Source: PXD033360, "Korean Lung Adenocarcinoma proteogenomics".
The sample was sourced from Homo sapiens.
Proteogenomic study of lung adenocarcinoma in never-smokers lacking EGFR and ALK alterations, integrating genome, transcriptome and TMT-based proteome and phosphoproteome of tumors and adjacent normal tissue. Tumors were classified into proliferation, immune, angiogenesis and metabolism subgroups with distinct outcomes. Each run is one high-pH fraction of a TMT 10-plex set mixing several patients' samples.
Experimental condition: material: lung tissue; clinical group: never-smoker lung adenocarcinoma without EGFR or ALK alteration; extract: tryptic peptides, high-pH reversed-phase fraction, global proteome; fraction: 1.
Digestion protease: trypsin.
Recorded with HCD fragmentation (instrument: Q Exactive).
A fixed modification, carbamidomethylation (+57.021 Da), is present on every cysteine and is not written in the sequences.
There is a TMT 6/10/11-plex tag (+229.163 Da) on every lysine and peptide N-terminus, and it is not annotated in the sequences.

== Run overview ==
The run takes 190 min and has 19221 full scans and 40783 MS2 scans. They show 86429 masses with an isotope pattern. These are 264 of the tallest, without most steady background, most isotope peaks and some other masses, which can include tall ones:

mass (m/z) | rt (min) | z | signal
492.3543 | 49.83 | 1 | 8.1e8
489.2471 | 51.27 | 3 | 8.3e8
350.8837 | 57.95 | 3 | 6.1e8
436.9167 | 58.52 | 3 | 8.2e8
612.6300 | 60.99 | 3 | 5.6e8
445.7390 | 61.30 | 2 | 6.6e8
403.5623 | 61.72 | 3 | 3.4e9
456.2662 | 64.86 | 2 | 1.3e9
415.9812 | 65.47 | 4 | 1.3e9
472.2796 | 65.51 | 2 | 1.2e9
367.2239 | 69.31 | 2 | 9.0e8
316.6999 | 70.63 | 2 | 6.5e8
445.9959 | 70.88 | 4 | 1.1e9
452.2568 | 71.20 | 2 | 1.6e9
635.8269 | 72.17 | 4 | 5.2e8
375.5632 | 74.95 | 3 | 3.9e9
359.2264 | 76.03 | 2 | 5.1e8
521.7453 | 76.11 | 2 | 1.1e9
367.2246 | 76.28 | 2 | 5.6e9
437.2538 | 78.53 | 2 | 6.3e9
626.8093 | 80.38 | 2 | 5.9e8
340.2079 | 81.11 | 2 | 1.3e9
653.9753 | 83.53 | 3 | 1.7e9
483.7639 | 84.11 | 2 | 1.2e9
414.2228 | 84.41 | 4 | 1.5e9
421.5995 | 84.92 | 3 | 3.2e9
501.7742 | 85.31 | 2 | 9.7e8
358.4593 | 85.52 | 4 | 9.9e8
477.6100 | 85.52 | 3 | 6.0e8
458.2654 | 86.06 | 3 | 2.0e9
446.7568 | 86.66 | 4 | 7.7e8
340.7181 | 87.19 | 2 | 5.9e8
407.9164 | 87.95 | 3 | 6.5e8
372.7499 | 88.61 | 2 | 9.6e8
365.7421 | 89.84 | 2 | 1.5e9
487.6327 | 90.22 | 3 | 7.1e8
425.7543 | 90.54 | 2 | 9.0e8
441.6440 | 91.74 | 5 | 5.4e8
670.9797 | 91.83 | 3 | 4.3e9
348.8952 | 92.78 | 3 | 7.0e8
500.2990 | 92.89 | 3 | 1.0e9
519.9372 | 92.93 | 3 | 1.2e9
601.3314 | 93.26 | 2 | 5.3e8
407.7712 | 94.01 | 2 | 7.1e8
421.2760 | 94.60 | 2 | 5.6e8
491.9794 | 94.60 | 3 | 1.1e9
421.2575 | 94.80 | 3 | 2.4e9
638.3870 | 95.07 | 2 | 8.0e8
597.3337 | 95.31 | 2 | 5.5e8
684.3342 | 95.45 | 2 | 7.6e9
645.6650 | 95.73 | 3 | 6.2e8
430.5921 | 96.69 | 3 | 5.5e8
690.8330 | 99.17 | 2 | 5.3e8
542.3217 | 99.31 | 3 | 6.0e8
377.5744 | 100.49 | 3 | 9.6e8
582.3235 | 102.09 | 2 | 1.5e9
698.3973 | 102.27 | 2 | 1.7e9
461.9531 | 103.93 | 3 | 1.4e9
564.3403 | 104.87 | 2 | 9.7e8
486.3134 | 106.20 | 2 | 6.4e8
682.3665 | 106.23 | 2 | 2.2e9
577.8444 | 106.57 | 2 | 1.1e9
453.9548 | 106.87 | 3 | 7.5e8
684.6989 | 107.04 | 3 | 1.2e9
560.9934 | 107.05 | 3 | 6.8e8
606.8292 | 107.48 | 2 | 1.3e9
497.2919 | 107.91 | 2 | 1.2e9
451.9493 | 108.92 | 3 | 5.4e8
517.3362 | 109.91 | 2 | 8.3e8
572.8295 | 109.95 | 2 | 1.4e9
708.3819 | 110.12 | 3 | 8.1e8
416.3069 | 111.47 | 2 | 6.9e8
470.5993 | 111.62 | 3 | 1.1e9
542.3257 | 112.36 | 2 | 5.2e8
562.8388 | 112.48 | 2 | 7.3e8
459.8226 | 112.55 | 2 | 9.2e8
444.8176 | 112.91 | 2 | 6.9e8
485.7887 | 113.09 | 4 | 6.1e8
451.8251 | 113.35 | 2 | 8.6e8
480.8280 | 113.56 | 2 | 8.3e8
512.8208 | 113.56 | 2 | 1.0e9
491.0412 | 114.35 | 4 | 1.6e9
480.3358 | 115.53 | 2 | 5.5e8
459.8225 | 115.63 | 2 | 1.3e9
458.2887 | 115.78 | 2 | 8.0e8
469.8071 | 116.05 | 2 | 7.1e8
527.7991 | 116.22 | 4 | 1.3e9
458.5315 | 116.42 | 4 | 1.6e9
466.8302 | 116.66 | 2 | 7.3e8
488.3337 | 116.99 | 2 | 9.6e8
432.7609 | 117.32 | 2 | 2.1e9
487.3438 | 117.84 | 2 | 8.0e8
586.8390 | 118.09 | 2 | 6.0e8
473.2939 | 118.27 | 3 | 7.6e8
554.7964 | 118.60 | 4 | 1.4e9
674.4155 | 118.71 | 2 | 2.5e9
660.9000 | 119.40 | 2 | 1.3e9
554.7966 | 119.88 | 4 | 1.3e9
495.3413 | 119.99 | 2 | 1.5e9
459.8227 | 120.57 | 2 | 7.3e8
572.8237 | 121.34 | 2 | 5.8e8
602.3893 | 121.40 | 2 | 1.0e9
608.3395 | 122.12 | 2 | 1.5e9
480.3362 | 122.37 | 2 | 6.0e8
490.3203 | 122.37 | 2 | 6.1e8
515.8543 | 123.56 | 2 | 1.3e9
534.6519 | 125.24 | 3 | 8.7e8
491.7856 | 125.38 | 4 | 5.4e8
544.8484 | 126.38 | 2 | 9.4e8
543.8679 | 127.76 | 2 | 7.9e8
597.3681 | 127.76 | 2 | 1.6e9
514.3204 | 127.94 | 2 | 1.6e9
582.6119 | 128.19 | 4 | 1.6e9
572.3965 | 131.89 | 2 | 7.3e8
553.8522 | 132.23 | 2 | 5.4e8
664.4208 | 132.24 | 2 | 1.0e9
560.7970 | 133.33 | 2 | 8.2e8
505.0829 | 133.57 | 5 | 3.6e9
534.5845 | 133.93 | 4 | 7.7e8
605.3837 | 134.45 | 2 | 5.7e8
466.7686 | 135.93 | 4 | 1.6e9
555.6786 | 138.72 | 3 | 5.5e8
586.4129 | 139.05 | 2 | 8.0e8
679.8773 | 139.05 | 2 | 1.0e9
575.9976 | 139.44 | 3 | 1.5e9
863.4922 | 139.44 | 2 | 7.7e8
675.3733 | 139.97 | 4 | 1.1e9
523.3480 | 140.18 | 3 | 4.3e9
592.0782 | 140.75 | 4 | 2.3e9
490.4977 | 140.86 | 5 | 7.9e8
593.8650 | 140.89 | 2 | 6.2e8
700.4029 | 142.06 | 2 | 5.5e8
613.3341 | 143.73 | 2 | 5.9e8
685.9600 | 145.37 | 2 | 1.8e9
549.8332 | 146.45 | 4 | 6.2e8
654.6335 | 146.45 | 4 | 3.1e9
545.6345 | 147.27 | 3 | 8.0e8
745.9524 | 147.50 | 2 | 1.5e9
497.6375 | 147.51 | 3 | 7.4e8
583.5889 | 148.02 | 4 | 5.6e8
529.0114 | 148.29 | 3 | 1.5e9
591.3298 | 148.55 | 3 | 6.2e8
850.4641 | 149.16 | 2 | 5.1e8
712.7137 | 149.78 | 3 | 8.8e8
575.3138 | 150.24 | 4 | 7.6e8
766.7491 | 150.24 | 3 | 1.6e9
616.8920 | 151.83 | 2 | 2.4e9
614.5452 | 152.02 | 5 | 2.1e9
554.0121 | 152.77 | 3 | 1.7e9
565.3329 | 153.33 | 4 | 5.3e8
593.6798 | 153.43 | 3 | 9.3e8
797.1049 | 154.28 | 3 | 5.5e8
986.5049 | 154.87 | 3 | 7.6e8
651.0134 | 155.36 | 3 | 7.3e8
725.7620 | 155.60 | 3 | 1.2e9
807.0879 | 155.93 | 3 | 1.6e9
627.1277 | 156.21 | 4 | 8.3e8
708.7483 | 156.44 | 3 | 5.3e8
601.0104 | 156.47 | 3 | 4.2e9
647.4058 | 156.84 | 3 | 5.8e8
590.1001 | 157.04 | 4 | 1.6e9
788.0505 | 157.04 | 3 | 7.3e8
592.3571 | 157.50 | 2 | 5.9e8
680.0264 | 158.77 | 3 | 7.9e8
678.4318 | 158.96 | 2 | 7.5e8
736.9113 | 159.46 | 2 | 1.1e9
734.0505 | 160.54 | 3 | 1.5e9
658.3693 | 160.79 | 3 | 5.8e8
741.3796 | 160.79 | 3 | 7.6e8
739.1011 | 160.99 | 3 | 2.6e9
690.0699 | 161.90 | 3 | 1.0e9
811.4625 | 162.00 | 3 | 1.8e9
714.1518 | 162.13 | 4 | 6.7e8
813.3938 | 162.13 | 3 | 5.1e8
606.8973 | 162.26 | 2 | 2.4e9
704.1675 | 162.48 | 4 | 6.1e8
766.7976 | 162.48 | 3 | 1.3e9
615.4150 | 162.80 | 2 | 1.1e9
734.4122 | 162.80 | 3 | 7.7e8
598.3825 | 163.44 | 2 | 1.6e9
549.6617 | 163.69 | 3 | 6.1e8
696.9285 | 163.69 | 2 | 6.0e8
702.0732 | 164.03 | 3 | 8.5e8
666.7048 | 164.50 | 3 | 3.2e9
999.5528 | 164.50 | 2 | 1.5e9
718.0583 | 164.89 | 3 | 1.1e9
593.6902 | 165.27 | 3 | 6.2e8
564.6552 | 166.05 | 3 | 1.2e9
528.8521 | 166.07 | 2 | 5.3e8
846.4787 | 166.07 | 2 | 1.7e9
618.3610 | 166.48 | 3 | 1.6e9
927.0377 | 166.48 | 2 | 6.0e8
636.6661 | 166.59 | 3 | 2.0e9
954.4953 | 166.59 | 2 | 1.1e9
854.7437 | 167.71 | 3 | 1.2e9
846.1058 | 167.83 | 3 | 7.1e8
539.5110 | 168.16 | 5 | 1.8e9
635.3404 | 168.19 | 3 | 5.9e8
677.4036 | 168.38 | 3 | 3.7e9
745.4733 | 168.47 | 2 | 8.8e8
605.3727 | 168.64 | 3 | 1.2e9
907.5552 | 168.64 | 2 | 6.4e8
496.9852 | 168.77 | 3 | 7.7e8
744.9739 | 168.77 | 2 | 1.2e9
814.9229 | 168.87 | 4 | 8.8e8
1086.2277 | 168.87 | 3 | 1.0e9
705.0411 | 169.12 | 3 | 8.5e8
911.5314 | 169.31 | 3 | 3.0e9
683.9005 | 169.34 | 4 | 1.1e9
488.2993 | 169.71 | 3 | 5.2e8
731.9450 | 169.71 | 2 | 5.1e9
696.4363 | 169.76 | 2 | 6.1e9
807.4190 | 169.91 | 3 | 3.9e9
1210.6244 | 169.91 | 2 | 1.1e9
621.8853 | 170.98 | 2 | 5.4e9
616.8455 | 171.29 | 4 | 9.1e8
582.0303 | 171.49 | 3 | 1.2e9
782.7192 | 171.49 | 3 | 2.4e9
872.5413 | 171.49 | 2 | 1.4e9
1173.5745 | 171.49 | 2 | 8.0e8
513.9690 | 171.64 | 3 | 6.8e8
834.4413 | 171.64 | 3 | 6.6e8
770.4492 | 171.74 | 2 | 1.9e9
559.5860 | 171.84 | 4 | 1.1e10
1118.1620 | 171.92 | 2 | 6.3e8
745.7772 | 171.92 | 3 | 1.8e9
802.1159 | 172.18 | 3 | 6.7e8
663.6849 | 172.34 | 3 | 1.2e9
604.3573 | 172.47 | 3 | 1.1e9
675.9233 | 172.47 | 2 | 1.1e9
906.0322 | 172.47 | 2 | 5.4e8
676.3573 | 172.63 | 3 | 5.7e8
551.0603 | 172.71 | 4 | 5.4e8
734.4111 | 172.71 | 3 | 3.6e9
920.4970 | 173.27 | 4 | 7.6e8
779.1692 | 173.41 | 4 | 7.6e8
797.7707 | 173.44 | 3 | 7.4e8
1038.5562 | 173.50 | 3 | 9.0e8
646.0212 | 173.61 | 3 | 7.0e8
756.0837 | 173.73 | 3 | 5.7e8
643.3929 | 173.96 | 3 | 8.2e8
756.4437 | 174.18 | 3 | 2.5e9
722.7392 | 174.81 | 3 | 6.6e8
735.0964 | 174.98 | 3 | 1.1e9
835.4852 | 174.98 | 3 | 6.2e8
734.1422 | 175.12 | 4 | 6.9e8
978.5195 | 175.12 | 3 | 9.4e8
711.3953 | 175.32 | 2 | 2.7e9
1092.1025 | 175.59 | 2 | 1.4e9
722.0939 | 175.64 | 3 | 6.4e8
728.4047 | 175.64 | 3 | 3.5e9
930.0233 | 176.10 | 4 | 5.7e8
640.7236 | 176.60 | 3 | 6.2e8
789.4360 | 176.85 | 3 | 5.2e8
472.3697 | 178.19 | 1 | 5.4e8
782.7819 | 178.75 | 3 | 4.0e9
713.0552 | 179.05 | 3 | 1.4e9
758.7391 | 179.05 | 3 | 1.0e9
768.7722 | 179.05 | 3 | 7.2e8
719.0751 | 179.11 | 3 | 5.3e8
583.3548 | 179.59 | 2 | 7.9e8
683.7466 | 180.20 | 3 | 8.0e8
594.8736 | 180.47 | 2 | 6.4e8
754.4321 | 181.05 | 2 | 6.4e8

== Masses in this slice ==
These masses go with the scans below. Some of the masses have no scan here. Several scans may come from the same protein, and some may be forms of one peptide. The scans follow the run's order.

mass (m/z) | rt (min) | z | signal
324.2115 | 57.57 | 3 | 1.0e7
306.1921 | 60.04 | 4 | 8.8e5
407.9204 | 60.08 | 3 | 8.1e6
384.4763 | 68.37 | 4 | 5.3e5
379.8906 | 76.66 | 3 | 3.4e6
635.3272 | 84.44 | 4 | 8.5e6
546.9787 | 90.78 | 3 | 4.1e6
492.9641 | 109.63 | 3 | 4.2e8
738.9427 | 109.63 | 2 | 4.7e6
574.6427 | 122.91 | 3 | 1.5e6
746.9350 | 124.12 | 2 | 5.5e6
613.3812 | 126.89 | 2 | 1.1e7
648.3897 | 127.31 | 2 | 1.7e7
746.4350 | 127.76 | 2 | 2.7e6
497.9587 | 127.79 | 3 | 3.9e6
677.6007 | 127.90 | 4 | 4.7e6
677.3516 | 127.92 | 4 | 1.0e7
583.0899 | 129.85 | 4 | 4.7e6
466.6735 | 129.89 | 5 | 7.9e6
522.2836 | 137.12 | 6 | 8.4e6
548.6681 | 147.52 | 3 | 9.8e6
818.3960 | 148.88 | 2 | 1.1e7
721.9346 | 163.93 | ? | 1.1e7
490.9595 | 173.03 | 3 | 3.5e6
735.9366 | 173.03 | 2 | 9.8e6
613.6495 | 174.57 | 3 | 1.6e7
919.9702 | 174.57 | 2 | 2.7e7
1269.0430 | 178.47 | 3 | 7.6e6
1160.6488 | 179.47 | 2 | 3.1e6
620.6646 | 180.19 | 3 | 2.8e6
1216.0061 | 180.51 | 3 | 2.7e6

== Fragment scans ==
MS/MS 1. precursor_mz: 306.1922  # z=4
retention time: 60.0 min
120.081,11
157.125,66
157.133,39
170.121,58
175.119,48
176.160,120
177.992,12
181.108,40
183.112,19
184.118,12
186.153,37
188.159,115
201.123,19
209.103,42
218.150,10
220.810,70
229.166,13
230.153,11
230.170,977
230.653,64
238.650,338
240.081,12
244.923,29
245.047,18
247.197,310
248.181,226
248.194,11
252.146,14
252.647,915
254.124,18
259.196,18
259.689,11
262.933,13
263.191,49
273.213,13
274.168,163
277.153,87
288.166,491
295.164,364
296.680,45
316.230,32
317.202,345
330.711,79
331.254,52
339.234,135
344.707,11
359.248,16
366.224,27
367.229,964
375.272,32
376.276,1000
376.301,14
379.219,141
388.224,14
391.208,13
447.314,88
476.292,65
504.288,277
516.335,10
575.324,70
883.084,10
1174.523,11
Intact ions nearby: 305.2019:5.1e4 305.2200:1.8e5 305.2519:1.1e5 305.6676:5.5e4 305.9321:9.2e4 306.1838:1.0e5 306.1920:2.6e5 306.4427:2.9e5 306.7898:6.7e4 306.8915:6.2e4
Best hit: HHAISAK - secure
Peak labels: internal HA-CO 181.11, internal IS-H2O 183.11, b1++ 184.12, internal IS 201.12, internal HA 209.10, tag ion 230.17, b2++ 252.65, b3++ 288.17, a1 339.23, b4++ 344.71, y1-NH3 359.25, b1 367.23, y1 376.28, b5-H2O++ 379.22, b5++ 388.22, y2 447.31, a2 476.29, b2 504.29, y3-H2O 516.34, b3 575.32

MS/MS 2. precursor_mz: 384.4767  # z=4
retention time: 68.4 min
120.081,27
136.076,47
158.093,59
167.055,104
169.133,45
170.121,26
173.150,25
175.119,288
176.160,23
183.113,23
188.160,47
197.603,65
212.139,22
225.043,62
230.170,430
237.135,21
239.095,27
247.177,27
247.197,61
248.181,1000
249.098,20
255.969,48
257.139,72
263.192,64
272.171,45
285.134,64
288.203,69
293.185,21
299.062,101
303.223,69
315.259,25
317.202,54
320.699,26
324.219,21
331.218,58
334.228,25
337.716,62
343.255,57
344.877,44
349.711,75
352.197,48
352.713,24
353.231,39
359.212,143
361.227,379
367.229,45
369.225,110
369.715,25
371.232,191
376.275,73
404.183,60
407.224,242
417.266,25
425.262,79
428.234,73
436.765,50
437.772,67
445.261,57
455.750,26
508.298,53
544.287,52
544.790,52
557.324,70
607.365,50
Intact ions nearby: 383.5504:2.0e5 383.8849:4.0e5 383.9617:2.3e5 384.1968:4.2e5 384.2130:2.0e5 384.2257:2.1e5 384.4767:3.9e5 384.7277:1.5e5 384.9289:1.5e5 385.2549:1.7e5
Best hit: SQPRDPVRPPR at M+1 - secure
Peak labels: y1-NH3 158.09, y1 175.12, tag ion 230.17, y2 272.17, b1 317.20, b4++ 349.71, y3-NH3 352.20, y6-NH3++ 352.71, internal PVR 353.23, y6++ 361.23, y3 369.23, b5++ 407.22, a2 417.27, b2-NH3 428.23, b2 445.26, b6++ 455.75, y4-NH3 508.30, y5-NH3 607.37

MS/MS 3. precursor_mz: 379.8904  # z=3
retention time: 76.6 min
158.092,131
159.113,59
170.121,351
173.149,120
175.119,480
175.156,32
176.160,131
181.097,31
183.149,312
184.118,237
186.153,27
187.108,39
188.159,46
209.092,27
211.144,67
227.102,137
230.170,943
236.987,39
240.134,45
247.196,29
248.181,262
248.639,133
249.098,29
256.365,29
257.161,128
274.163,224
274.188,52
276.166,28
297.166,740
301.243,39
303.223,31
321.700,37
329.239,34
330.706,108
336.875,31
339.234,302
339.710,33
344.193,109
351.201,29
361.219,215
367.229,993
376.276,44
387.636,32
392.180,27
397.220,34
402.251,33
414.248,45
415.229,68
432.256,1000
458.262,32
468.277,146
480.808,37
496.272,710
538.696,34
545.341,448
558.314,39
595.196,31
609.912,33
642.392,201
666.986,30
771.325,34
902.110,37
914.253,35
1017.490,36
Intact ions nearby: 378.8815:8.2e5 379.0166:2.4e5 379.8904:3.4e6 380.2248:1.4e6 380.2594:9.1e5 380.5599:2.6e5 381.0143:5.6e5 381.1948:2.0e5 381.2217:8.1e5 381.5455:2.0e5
Best hit: HEPIASVR - secure
Peak labels: y1-NH3 158.09, internal SV-CO 159.11, y1 175.12, internal PI-CO 183.15, b1++ 184.12, internal SV 187.11, internal EP-H2O 209.09, internal PI 211.14, internal EP 227.10, tag ion 230.17, b2++ 248.64, y2-NH3 257.16, y2 274.19, b3++ 297.17, y6++ 321.70, a1 339.23, y3-NH3 344.19, y3 361.22, b1 367.23, y4-H2O 414.25, y4-NH3 415.23, y4 432.26, a2 468.28, b2 496.27, y5 545.34, y6 642.39

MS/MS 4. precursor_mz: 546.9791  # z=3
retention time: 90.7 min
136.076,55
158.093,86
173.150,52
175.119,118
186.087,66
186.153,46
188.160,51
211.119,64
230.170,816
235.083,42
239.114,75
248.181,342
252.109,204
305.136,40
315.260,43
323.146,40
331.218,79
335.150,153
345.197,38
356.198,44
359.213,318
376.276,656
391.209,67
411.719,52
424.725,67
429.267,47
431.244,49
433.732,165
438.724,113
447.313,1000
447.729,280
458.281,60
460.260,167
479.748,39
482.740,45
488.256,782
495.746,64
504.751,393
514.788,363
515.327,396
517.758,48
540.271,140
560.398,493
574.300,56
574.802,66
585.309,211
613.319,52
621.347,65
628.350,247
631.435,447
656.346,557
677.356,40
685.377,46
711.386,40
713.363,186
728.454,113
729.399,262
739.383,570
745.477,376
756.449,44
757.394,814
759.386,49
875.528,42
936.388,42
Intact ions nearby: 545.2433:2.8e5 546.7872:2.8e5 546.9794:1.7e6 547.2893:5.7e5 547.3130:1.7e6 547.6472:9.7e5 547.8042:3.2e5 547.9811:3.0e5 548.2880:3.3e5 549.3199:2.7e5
Best hit: EEPATHNALAK - secure
Peak labels: internal NA-CO 158.09, internal NA 186.09, internal TH-CO 211.12, tag ion 230.17, internal TH 239.11, internal HN 252.11, internal HNA 323.15, a1 331.22, b1 359.21, y1 376.28, b6-H2O++ 438.72, y2 447.31, b6++ 447.73, a2 460.26, b2 488.26, b7-H2O++ 495.75, b7++ 504.75, b8++ 540.27, y3 560.40, b3 585.31, a4 628.35, y4 631.44, b4 656.35, y5-NH3 728.45, a5 729.40, b5-H2O 739.38, y5 745.48, b5 757.39

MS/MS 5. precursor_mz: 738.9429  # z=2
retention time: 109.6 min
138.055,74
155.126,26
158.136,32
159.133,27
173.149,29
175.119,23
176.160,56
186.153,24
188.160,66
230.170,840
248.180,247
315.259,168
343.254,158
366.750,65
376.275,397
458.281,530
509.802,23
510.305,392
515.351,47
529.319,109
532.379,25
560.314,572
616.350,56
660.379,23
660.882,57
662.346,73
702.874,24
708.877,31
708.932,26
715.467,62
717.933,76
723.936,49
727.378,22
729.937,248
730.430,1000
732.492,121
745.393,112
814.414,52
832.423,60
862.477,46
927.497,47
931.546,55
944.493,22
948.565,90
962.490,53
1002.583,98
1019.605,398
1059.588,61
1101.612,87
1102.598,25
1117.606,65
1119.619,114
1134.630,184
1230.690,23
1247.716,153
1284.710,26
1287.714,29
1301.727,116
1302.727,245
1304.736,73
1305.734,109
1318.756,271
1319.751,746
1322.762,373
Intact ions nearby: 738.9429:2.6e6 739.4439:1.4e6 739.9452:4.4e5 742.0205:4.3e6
Best hit: LDASESLRK - secure
Peak labels: tag ion 230.17, a1 315.26, b1 343.25, y4++ 366.75, y1 376.28, b2 458.28, y7++ 510.31, y2-NH3 515.35, b3 529.32, y2 532.38, b4 616.35, y4-NH3 715.47, b5-H2O 727.38, p-H2O++ 729.94, p-NH3++ 730.43, y4 732.49, b5 745.39, b6-H2O 814.41, b6 832.42, b7-H2O 927.50, y6-NH3 931.55, y6 948.57, y7-NH3 1002.58, y7 1019.61, b8 1101.61, y8-NH3 1117.61, y8 1134.63

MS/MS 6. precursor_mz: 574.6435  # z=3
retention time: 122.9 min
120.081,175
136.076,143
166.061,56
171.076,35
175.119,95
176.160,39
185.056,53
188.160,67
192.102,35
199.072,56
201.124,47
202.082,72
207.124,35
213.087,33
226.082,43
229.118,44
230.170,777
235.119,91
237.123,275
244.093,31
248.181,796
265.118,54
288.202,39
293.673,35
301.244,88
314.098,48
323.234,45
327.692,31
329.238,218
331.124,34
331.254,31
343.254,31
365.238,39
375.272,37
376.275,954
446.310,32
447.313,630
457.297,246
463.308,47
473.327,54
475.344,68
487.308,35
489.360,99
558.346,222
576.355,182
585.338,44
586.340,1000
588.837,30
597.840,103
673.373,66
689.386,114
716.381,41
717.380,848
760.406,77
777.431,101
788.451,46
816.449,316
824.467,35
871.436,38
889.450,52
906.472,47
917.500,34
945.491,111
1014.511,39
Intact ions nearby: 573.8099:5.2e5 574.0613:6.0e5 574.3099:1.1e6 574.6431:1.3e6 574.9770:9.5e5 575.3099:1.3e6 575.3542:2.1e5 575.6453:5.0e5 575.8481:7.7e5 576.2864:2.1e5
Best hit: VQEMVESNEAK - secure
Peak labels: internal VE-CO 201.12, internal SN 202.08, internal NE-H2O 226.08, internal VE 229.12, tag ion 230.17, internal NE 244.09, a1 301.24, b1 329.24, internal ESN 331.12, y1 376.28, y2 447.31, b2 457.30, a3 558.35, y3 576.36, b3 586.34, y4-NH3 673.37, a4 689.39, b4 717.38, y5-NH3 760.41, y5 777.43, a5 788.45, b5 816.45, y6-NH3 889.45, y6 906.47, a6 917.50, b6 945.49, b7-H2O 1014.51

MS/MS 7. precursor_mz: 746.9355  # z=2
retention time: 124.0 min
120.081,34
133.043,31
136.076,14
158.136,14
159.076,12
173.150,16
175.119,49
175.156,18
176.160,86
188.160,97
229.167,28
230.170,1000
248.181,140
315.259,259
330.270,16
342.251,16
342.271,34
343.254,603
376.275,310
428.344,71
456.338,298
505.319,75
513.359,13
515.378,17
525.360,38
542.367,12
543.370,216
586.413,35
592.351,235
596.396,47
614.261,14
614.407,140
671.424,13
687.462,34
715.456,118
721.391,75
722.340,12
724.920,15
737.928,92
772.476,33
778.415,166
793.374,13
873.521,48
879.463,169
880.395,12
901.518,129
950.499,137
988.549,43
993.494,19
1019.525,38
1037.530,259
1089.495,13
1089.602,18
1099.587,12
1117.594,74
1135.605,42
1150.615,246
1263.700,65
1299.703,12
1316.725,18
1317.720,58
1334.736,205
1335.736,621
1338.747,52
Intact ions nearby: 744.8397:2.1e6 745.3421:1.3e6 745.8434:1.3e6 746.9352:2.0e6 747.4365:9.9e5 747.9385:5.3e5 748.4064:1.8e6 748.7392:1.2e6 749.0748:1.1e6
Best hit: LLSATGESEK - secure
Peak labels: internal SA 159.08, tag ion 230.17, a1 315.26, b1 343.25, y1 376.28, a2 428.34, b2 456.34, y2 505.32, a3 515.38, b3-H2O 525.36, b3 543.37, a4 586.41, y3 592.35, b4-H2O 596.40, b4 614.41, a5 687.46, b5 715.46, y4 721.39, p-H2O++ 737.93, b6 772.48, y5 778.42, a7 873.52, y6 879.46, b7 901.52, y7 950.50, b8 988.55, y8-H2O 1019.53, y8 1037.53, a9 1089.60, b9-H2O 1099.59, b9 1117.59, y9 1150.62

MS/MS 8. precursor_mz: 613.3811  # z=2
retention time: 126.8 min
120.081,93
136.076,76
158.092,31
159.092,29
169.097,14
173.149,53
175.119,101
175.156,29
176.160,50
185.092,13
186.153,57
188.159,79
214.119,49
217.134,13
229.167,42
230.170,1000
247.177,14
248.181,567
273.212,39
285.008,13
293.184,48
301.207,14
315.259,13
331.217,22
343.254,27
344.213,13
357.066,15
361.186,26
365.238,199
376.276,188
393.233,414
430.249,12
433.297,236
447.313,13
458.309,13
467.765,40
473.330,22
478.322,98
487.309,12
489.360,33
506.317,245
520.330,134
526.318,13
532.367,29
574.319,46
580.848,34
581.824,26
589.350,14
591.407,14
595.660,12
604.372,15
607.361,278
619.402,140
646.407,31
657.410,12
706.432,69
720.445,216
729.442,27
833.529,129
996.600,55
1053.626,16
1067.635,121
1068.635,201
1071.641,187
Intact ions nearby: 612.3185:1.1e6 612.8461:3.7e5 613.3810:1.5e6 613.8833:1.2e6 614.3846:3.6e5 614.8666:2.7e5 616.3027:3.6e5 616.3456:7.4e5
Best hit: YILSSGK - secure
Peak labels: imm Y 136.08, tag ion 230.17, a1 365.24, y1 376.28, b1 393.23, y2 433.30, a2 478.32, b2 506.32, y3 520.33, y4-H2O 589.35, a3 591.41, p-H2O++ 604.37, y4 607.36, b3 619.40, b4 706.43, y5 720.45, y6 833.53

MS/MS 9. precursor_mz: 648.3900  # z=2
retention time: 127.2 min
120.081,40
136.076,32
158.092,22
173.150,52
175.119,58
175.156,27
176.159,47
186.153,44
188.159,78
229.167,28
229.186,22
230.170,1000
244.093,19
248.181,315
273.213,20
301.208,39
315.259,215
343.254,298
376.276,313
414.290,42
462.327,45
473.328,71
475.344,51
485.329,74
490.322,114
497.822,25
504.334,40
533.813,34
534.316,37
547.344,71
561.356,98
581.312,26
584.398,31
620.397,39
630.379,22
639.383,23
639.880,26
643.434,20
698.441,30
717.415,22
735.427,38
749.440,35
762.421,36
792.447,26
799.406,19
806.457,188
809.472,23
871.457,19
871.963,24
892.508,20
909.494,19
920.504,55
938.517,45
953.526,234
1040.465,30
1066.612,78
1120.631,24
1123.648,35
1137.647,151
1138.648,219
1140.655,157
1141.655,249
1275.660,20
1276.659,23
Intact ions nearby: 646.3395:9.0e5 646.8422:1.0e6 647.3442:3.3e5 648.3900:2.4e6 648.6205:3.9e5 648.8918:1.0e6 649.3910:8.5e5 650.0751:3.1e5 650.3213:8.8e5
Best hit: LFGTSGQK - secure
Peak labels: imm F 120.08, tag ion 230.17, a1 315.26, b1 343.25, y1 376.28, a2 462.33, b2 490.32, y2 504.33, b3 547.34, y3 561.36, b4-H2O 630.38, p-H2O++ 639.38, p-NH3++ 639.88, b5-H2O 717.42, b5 735.43, y5 749.44, b6 792.45, y6 806.46, a7 892.51, b7 920.50, y7 953.53

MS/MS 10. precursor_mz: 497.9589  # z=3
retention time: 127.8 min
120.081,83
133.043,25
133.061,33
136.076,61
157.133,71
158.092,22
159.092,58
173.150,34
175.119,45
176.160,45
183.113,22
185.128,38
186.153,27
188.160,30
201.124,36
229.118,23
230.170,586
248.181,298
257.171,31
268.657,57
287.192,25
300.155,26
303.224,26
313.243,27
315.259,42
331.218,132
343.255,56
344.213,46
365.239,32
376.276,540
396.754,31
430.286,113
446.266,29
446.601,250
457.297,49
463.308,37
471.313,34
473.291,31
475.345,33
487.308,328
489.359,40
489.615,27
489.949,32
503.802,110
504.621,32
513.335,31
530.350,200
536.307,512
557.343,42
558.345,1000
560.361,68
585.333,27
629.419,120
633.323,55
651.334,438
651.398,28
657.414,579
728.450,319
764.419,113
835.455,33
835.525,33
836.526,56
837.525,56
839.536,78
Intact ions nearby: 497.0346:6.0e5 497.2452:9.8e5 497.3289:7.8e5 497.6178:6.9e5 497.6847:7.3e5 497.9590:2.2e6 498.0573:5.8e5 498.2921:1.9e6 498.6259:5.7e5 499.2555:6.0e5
Best hit: TVGAVALDCK - secure
Peak labels: imm C(cam) 133.04, internal AL-CO 157.13, internal AL 185.13, internal LD-CO 201.12, internal LD 229.12, tag ion 230.17, y2++ 268.66, internal ALD 300.16, a1 303.22, b1 331.22, y1 376.28, b2 430.29, b3 487.31, a4 530.35, y2 536.31, b4 558.35, a5 629.42, y3-H2O 633.32, y3 651.33, b5 657.41, b6 728.45, y4 764.42, y5 835.46

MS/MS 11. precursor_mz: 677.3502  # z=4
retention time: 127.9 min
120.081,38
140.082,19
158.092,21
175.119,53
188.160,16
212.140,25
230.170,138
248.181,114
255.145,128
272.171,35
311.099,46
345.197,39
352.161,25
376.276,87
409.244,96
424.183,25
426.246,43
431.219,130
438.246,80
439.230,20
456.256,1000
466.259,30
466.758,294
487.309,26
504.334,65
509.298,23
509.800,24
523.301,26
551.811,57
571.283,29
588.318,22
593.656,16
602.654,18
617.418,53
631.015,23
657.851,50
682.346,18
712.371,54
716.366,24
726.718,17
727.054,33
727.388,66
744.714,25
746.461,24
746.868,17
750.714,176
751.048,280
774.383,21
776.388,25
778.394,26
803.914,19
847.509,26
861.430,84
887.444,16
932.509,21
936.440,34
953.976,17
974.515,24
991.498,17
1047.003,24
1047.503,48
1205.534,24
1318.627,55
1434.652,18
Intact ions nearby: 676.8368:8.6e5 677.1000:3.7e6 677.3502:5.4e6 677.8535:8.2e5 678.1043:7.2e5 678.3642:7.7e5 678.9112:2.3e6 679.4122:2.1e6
Best hit: DKDDLGPDRFSTLTDDPSPR at M+1 - secure
Peak labels: imm F 120.08, y1-NH3 158.09, y1 175.12, tag ion 230.17, y2-NH3 255.15, y2 272.17, b1 345.20, b3++ 409.24, y4-H2O 438.25, y4-NH3 439.23, y4 456.26, b4++ 466.76, b5++ 523.30, b6++ 551.81, y5 571.28, internal KDD 588.32, b12+++ 602.65, b8++ 657.85, b15+++ 712.37, b9-NH3++ 727.39, b16+++ 750.71, b16+++ 13C 751.05, y16++ 887.44, b4 932.51, y17-NH3++ 936.44

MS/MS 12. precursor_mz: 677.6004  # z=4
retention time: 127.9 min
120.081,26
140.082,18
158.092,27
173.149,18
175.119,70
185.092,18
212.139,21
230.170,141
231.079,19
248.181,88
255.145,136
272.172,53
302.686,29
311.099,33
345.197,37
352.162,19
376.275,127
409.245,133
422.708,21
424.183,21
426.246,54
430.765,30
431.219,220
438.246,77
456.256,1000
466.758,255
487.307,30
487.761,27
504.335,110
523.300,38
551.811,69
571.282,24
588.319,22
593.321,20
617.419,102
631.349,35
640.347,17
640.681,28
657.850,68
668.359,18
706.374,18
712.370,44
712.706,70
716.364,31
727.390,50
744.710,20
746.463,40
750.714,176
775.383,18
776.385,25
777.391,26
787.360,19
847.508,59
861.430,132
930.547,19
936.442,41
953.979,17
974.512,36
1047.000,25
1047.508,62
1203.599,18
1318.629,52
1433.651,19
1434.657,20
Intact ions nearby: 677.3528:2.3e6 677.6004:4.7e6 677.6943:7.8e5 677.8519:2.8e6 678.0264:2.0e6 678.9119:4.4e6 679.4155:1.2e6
Best hit: DKDDLGPDRFSTLTDDPSPR at M+2 - secure
Peak labels: imm F 120.08, y1-NH3 158.09, y1 175.12, internal PS 185.09, tag ion 230.17, y2-NH3 255.15, y2 272.17, b1 345.20, b3++ 409.25, y4-H2O 438.25, y4 456.26, b4++ 466.76, b5++ 523.30, b6++ 551.81, y5 571.28, internal KDD 588.32, b13+++ 640.35, b13+++ 13C 640.68, b8++ 657.85, b15+++ 712.37, b15+++ 13C 712.71, b9-NH3++ 727.39, b16+++ 750.71, y7 787.36, y17-NH3++ 936.44

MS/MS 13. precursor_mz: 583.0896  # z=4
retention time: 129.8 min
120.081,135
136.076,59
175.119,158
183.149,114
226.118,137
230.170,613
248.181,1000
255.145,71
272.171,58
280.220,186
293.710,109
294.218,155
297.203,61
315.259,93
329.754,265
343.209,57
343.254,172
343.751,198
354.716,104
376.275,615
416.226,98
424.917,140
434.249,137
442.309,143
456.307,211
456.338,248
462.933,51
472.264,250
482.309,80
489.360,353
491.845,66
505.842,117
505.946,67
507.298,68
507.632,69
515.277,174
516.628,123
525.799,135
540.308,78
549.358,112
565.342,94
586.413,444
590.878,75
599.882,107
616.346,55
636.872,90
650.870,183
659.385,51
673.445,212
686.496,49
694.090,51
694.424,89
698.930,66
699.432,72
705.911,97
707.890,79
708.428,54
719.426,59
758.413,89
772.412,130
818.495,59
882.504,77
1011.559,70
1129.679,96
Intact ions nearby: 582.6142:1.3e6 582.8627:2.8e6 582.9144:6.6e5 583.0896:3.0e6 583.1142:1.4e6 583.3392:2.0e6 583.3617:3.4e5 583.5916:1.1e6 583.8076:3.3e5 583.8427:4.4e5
Best hit: ILHDADRIHNELSPLK - secure
Peak labels: tag ion 230.17, y3++ 293.71, b3++ 297.20, a1 315.26, b1 343.25, b4++ 354.72, y1 376.28, b9+++ 434.25, b2 456.34, b10+++ 472.26, y2 489.36, b11+++ 515.28, b7++ 525.80, y3 586.41, b9++ 650.87, y4 673.45, b10++ 707.89, b4 708.43, b11++ 772.41

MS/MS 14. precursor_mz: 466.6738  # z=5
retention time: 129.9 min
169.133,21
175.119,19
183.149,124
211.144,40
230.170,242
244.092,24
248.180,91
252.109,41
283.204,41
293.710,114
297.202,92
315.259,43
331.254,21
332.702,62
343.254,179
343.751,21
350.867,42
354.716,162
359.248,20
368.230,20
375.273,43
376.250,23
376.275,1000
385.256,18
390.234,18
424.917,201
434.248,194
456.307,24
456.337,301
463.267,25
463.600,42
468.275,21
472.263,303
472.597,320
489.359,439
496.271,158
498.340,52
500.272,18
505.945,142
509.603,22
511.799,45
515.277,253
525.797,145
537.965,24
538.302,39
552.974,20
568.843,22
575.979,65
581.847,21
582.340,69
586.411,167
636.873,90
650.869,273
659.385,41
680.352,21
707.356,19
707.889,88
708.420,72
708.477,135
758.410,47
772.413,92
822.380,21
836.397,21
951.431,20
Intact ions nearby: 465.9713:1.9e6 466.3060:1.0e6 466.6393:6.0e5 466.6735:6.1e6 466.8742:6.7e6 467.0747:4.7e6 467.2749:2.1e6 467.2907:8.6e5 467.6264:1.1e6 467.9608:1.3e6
The same neutral mass as scan 13, at another charge and at about the same time. The peaks in common include that scan's b10++, b10+++, b11++, b11+++, y1, y2, y3 and y3++.
Best hit: ILHDADRIHNELSPLK - secure
Peak labels: internal PL-CO 183.15, internal PL 211.14, tag ion 230.17, internal NE 244.09, internal HN 252.11, y3++ 293.71, b3++ 297.20, a1 315.26, b1 343.25, b7+++ 350.87, b4++ 354.72, y1-NH3 359.25, y1 376.28, y5-NH3++ 385.26, b5++ 390.23, b9+++ 434.25, b2 456.34, p-NH3^5 463.27, b10+++ 472.26, b10+++ 13C 472.60, y2 489.36, b11+++ 515.28, b7++ 525.80, b12+++ 552.97, b8++ 582.34, y3 586.41, b9++ 650.87, b10++ 707.89, b4 708.42, b11++ 772.41

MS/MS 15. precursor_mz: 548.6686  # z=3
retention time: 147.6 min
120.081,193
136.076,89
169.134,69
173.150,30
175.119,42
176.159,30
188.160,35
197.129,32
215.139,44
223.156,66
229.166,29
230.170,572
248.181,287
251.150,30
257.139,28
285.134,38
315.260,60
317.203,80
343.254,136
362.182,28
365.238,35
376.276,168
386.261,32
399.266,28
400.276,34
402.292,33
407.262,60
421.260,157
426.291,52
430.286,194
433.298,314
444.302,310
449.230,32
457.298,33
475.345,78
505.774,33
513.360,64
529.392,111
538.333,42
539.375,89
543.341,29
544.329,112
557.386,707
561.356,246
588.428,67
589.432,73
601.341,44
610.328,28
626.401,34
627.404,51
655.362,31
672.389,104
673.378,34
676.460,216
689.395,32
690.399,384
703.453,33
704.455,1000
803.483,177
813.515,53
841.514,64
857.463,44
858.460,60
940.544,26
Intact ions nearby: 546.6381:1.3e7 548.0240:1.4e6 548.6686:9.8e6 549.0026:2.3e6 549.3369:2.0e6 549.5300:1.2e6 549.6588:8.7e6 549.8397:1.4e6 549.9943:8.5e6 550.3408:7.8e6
Best hit: LTLFHIEQGK - secure
Peak labels: imm F 120.08, internal TL-H2O 197.13, internal TL 215.14, internal HI-CO 223.16, tag ion 230.17, internal HI 251.15, internal FH-CO 257.14, internal FH 285.13, a1 315.26, b1 343.25, y1 376.28, b5++ 421.26, b2-H2O 426.29, y2 433.30, b2 444.30, a3 529.39, b3-H2O 539.38, y3-NH3 544.33, b3 557.39, y3 561.36, y4-H2O 672.39, y4-NH3 673.38, a4 676.46, y4 690.40, b4 704.46, y5 803.48, a5 813.52, b5 841.51, y6 940.54

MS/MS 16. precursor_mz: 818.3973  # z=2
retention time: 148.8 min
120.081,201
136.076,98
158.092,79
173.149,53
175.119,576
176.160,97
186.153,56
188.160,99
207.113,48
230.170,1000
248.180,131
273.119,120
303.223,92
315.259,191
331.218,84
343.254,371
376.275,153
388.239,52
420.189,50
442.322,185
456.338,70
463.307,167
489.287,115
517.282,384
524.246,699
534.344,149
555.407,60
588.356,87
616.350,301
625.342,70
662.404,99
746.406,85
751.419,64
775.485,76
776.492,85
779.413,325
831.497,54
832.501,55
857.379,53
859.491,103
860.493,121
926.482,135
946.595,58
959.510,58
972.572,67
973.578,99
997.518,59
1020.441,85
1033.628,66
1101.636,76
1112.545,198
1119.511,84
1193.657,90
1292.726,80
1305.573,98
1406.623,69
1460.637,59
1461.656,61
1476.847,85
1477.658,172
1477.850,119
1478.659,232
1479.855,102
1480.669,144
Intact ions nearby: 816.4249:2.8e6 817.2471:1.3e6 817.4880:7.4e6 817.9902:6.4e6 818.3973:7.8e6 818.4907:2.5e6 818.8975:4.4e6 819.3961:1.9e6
Best hit: TGEVYFADSFDR - secure
Peak labels: imm F 120.08, imm Y 136.08, y1-NH3 158.09, y1 175.12, tag ion 230.17, y2-NH3 273.12, a1 303.22, b1 331.22, b2 388.24, y3-NH3 420.19, a3 489.29, b3 517.28, y4 524.25, a4 588.36, b4 616.35, a5 751.42, b5 779.41, y7 857.38, b6 926.48, b7 997.52, y8 1020.44, b8 1112.55, y9 1119.51, y11 1305.57

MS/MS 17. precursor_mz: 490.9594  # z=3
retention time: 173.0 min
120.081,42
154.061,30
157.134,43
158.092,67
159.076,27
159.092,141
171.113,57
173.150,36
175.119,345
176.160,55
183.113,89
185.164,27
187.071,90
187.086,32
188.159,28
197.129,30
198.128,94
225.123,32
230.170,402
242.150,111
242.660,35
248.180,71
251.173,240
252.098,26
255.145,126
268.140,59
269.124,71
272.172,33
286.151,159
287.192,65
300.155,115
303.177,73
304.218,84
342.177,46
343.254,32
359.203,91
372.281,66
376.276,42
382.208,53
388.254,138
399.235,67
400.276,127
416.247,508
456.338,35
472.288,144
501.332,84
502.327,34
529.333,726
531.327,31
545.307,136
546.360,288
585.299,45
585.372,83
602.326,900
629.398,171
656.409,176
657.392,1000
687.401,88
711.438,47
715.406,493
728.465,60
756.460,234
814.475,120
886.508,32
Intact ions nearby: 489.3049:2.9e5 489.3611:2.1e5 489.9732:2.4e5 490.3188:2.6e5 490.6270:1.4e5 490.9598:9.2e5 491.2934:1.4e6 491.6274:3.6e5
Best hit: WLQVLGELQR - secure
Peak labels: y1-NH3 158.09, internal GE-CO 159.08, imm W 159.09, internal LG 171.11, y1 175.12, internal GE 187.07, tag ion 230.17, internal LQ 242.15, y2-NH3 286.15, internal LGE 300.16, y2 303.18, a1 388.25, y3-NH3 399.24, b1 416.25, b2 529.33, y4 545.31, y5-NH3 585.30, y5 602.33, a3 629.40, b3 657.39, y6 715.41, a4 728.47, b4 756.46, y7 814.48

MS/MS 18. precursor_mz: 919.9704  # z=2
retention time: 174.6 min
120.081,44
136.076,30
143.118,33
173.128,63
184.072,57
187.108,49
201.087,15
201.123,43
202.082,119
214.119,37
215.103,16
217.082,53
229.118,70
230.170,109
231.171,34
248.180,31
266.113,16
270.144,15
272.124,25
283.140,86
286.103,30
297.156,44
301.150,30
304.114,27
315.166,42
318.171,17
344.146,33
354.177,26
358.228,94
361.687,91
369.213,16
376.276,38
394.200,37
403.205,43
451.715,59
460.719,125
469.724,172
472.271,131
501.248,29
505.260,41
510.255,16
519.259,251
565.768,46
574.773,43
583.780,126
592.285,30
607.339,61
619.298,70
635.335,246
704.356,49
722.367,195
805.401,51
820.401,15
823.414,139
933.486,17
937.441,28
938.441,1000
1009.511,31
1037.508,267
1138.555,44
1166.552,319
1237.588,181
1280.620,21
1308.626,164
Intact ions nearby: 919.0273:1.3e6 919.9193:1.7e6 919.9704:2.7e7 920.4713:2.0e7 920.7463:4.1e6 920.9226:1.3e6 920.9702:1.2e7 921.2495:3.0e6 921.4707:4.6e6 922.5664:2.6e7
Best hit: QNYSTDVEAAVNSLV - secure
Peak labels: imm Y 136.08, internal SL-CO 173.13, internal NS-H2O 184.07, internal DV-CO 187.11, internal EA 201.09, internal SL 201.12, internal NS 202.08, internal VN 214.12, internal DV 215.10, internal TD 217.08, internal VE 229.12, tag ion 230.17, y2 231.17, internal EAA 272.12, internal VNS-H2O 283.14, internal STD-H2O 286.10, internal NSL-H2O 297.16, internal VNS 301.15, internal STD 304.11, internal NSL 315.17, internal DVE 344.15, b1 358.23, b2 472.27, a3 607.34, b3 635.34, b4-H2O 704.36, b4 722.37, b5-H2O 805.40, b5 823.41, b6 938.44, a7 1009.51, b7 1037.51, a8 1138.56, b8 1166.55, b9 1237.59, b10 1308.63

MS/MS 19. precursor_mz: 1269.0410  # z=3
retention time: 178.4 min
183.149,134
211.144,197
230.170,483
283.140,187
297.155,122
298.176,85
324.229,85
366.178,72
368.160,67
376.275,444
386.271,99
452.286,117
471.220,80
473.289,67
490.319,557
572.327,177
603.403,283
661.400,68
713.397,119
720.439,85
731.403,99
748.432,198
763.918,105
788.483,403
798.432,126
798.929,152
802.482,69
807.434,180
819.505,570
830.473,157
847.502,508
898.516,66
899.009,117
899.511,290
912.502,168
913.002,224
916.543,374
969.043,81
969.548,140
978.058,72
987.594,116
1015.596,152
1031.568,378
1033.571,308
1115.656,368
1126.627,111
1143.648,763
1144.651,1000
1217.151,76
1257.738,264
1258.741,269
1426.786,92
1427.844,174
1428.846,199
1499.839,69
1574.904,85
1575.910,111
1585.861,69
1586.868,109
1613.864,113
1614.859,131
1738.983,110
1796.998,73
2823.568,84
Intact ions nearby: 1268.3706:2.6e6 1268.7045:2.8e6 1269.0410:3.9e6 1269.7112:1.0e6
Best hit: RFQSVPAQPGQTSPLLQ(deam)YFGILLDQGQLNK at M+2 - uncertain; alternatively RFQSVPAQPGQTSPLLQYFGILLDQGQLNK at M+3 - outside chance
Peak labels for the leading candidate: internal PL-CO 183.15, internal PL 211.14, tag ion 230.17, internal QPG 283.14, internal PAQ 297.16, internal SPL 298.18, internal PLL 324.23, internal YFG 368.16, y1 376.28, b1 386.27, internal PGQTS 471.22, y2-NH3 473.29, y2 490.32, b8++ 572.33, y3 603.40, b3 661.40, b11++ 713.40, a4 720.44, b4-NH3 731.40, b4 748.43, b12++ 763.92, y5 788.48, b13-H2O++ 798.43, b13-H2O++ 13C 798.93, b13++ 807.43, a5 819.51, b5-NH3 830.47, b5 847.50, y6-NH3 899.51, b15++ 912.50, b15++ 13C 913.00, y6 916.54, b16++ 969.04, b16++ 13C 969.55, a7 987.59, b7 1015.60, y7 1031.57, b17++ 1033.57, a8 1115.66, b8-NH3 1126.63, b8 1143.65, y8 1144.65, b20++ 1217.15, y9 1257.74, y9 13C 1258.74, y11 1427.84, y11 13C 1428.85, y12 1574.90, y12 13C 1575.91, a13 1585.86, a13 13C 1586.87, b13 1613.86, b13 13C 1614.86

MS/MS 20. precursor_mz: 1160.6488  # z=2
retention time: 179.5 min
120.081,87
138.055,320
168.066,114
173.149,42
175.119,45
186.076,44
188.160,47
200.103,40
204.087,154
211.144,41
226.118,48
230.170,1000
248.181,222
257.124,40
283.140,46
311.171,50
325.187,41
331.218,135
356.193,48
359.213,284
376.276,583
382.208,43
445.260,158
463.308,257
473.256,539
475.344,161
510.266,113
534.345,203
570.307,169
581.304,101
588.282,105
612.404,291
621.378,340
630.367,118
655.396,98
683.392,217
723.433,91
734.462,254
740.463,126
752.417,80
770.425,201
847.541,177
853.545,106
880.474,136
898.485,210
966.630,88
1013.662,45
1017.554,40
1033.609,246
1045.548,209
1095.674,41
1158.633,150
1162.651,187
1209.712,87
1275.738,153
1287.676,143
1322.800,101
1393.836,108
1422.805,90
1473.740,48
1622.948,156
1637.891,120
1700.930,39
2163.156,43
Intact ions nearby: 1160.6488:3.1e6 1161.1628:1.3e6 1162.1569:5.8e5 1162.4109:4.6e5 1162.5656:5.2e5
Best hit: ENPLSQFLEGEILSASK - secure
Peak labels: imm F 120.08, internal PL 211.14, tag ion 230.17, internal NPL 325.19, a1 331.22, b1 359.21, y1 376.28, a2 445.26, y2 463.31, b2 473.26, y3 534.35, b3 570.31, y4 621.38, a4 655.40, b4 683.39, y5 734.46, b5-H2O 752.42, b5 770.43, y6 847.54, b6-H2O 880.47, b6 898.49, a7 1017.55, y8 1033.61, b7 1045.55, b8 1158.63, y9 1162.65, y10 1275.74, b9 1287.68, y11 1422.81, b11 1473.74, y13 1637.89

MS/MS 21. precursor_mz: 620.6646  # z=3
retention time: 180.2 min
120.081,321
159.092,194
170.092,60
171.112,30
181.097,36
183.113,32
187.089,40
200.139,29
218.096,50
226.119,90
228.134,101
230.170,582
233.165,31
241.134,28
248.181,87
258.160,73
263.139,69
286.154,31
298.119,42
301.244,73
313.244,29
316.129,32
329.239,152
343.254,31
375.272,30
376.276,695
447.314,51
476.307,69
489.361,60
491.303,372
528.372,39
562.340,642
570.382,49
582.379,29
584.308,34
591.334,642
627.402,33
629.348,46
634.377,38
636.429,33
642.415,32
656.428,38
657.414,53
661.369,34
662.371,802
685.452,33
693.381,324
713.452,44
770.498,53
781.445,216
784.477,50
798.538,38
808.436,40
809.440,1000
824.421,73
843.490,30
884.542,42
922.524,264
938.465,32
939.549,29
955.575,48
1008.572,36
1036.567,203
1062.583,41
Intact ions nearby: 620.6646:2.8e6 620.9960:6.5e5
Best hit: VFDAFLNMMADK - secure
Peak labels: imm F 120.08, internal LN-CO 200.14, internal LN 228.13, tag ion 230.17, a1 301.24, b1 329.24, y1 376.28, b2 476.31, y2 491.30, y3 562.34, b3 591.33, a4 634.38, b4 662.37, y4 693.38, a5 781.45, b5 809.44, y5 824.42, b6 922.52, y6 938.47, a7 1008.57, b7 1036.57

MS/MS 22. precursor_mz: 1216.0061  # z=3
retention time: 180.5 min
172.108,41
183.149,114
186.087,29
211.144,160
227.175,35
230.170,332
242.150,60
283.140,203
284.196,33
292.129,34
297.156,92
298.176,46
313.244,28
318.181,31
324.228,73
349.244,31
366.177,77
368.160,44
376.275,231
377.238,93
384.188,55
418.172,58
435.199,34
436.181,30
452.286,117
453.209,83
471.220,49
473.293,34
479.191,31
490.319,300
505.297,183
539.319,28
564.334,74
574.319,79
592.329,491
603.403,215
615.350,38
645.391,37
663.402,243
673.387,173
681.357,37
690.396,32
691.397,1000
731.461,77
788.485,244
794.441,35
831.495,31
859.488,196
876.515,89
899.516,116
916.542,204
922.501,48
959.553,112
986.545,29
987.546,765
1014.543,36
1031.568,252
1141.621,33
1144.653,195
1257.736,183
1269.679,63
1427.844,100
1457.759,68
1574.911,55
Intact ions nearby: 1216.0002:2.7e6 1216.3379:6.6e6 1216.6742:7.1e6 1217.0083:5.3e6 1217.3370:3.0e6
Best hit: FQSVPAQPGQTSPLLQYFGILLDQGQLNK - secure
Peak labels: internal PL-CO 183.15, internal GQ 186.09, internal PL 211.14, internal LL 227.18, tag ion 230.17, internal LQ 242.15, internal QPG 283.14, internal GIL 284.20, internal QY 292.13, internal PAQ 297.16, internal SPL 298.18, internal FGI 318.18, internal PLL 324.23, a1 349.24, internal YFG 368.16, y1 376.28, b1 377.24, internal PGQT 384.19, internal PLLQ 452.29, internal PGQTS 471.22, y2-NH3 473.29, y2 490.32, b2 505.30, a3 564.33, b3-H2O 574.32, b3 592.33, y3 603.40, internal PLLQY 615.35, a4 663.40, b4-H2O 673.39, b4 691.40, y4 731.46, y5 788.49, a6 831.50, b6 859.49, y6-NH3 899.52, y6 916.54, a7 959.55, b7 987.55, y7-NH3 1014.54, y7 1031.57, b9 1141.62, y8 1144.65, y9 1257.74, b10 1269.68, y11 1427.84, b12 1457.76, y12 1574.91

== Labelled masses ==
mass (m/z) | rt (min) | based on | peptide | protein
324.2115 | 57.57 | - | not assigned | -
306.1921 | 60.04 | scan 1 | HHAISAK | CANX
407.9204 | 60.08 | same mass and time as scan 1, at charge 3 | HHAISAK | CANX
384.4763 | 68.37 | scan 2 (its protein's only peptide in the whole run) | SQPRDPVRPPR at M+1 | RSPRY1 (rests on one peptide)
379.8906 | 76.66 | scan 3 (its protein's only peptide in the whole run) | HEPIASVR | RSBN1L (rests on one peptide)
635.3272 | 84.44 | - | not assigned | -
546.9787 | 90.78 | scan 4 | EEPATHNALAK | CLTC (or a close relative)
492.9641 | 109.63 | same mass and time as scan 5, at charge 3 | LDASESLRK | CLTC
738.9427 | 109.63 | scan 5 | LDASESLRK | CLTC
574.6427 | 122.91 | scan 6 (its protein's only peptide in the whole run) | VQEMVESNEAK | GAPVD1 (rests on one peptide)
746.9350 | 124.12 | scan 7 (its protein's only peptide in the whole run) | LLSATGESEK | TSPAN8 (rests on one peptide)
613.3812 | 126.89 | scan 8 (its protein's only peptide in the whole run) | YILSSGK | CSTF1 (rests on one peptide)
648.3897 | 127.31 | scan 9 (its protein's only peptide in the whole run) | LFGTSGQK | EGFR (rests on one peptide)
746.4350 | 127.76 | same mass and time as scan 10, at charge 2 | TVGAVALDCK | ASRGL1
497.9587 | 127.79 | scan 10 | TVGAVALDCK | ASRGL1
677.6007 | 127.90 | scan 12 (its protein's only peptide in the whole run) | DKDDLGPDRFSTLTDDPSPR at M+2 | GAPVD1 (rests on one peptide)
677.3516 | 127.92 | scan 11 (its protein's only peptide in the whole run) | DKDDLGPDRFSTLTDDPSPR at M+1 | GAPVD1 (rests on one peptide)
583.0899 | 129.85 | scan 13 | ILHDADRIHNELSPLK | PI4KA
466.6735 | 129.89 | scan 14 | ILHDADRIHNELSPLK | PI4KA
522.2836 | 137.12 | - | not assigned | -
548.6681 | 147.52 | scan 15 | LTLFHIEQGK | ASRGL1
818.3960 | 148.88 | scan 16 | TGEVYFADSFDR | CANX
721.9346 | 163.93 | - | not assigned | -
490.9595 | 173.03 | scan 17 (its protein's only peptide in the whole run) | WLQVLGELQR | CDC42BPG (rests on one peptide)
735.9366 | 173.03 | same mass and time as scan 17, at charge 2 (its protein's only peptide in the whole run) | WLQVLGELQR | CDC42BPG (rests on one peptide)
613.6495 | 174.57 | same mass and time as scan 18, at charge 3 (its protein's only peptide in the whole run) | QNYSTDVEAAVNSLV | FTL (rests on one peptide)
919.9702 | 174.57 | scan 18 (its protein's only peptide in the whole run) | QNYSTDVEAAVNSLV | FTL (rests on one peptide)
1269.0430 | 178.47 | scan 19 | RFQSVPAQPGQTSPLLQ(deam)YFGILLDQGQLNK at M+2 (uncertain) | CLTC
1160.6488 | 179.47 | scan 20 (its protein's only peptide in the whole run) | ENPLSQFLEGEILSASK | CGAS (rests on one peptide)
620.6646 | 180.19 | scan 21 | VFDAFLNMMADK | PI4KA
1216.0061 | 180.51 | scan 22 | FQSVPAQPGQTSPLLQYFGILLDQGQLNK | CLTC

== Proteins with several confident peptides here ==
- Scans 1 and 16: 2 peptides of Calnexin (CANX, P27824). These scans cover residues 66-77 and 128-134 of its 592 residues.
- Scans 4, 5, 19 and 22: 4 peptides of Clathrin heavy chain 1 (CLTC, Q00610). These scans cover residues 400-429, 871-881 and 1613-1621 of its 1675 residues. 1 of the peptides could also come from a close relative.
- Scans 6, 11 and 12: 2 peptides of GTPase-activating protein and VPS9 domain-containing protein 1 (GAPVD1, Q14C86). These scans cover residues 247-257 and 1002-1021 of its 1478 residues.
- Scans 10 and 15: 2 peptides of Isoaspartyl peptidase/L-asparaginase (ASRGL1, Q7L266). These scans cover residues 168-177 and 233-242 of its 308 residues.
- Scans 13, 14 and 21: 2 peptides of Phosphatidylinositol 4-kinase alpha (PI4KA, P42356). These scans cover residues 417-432 and 943-954 of its 2102 residues.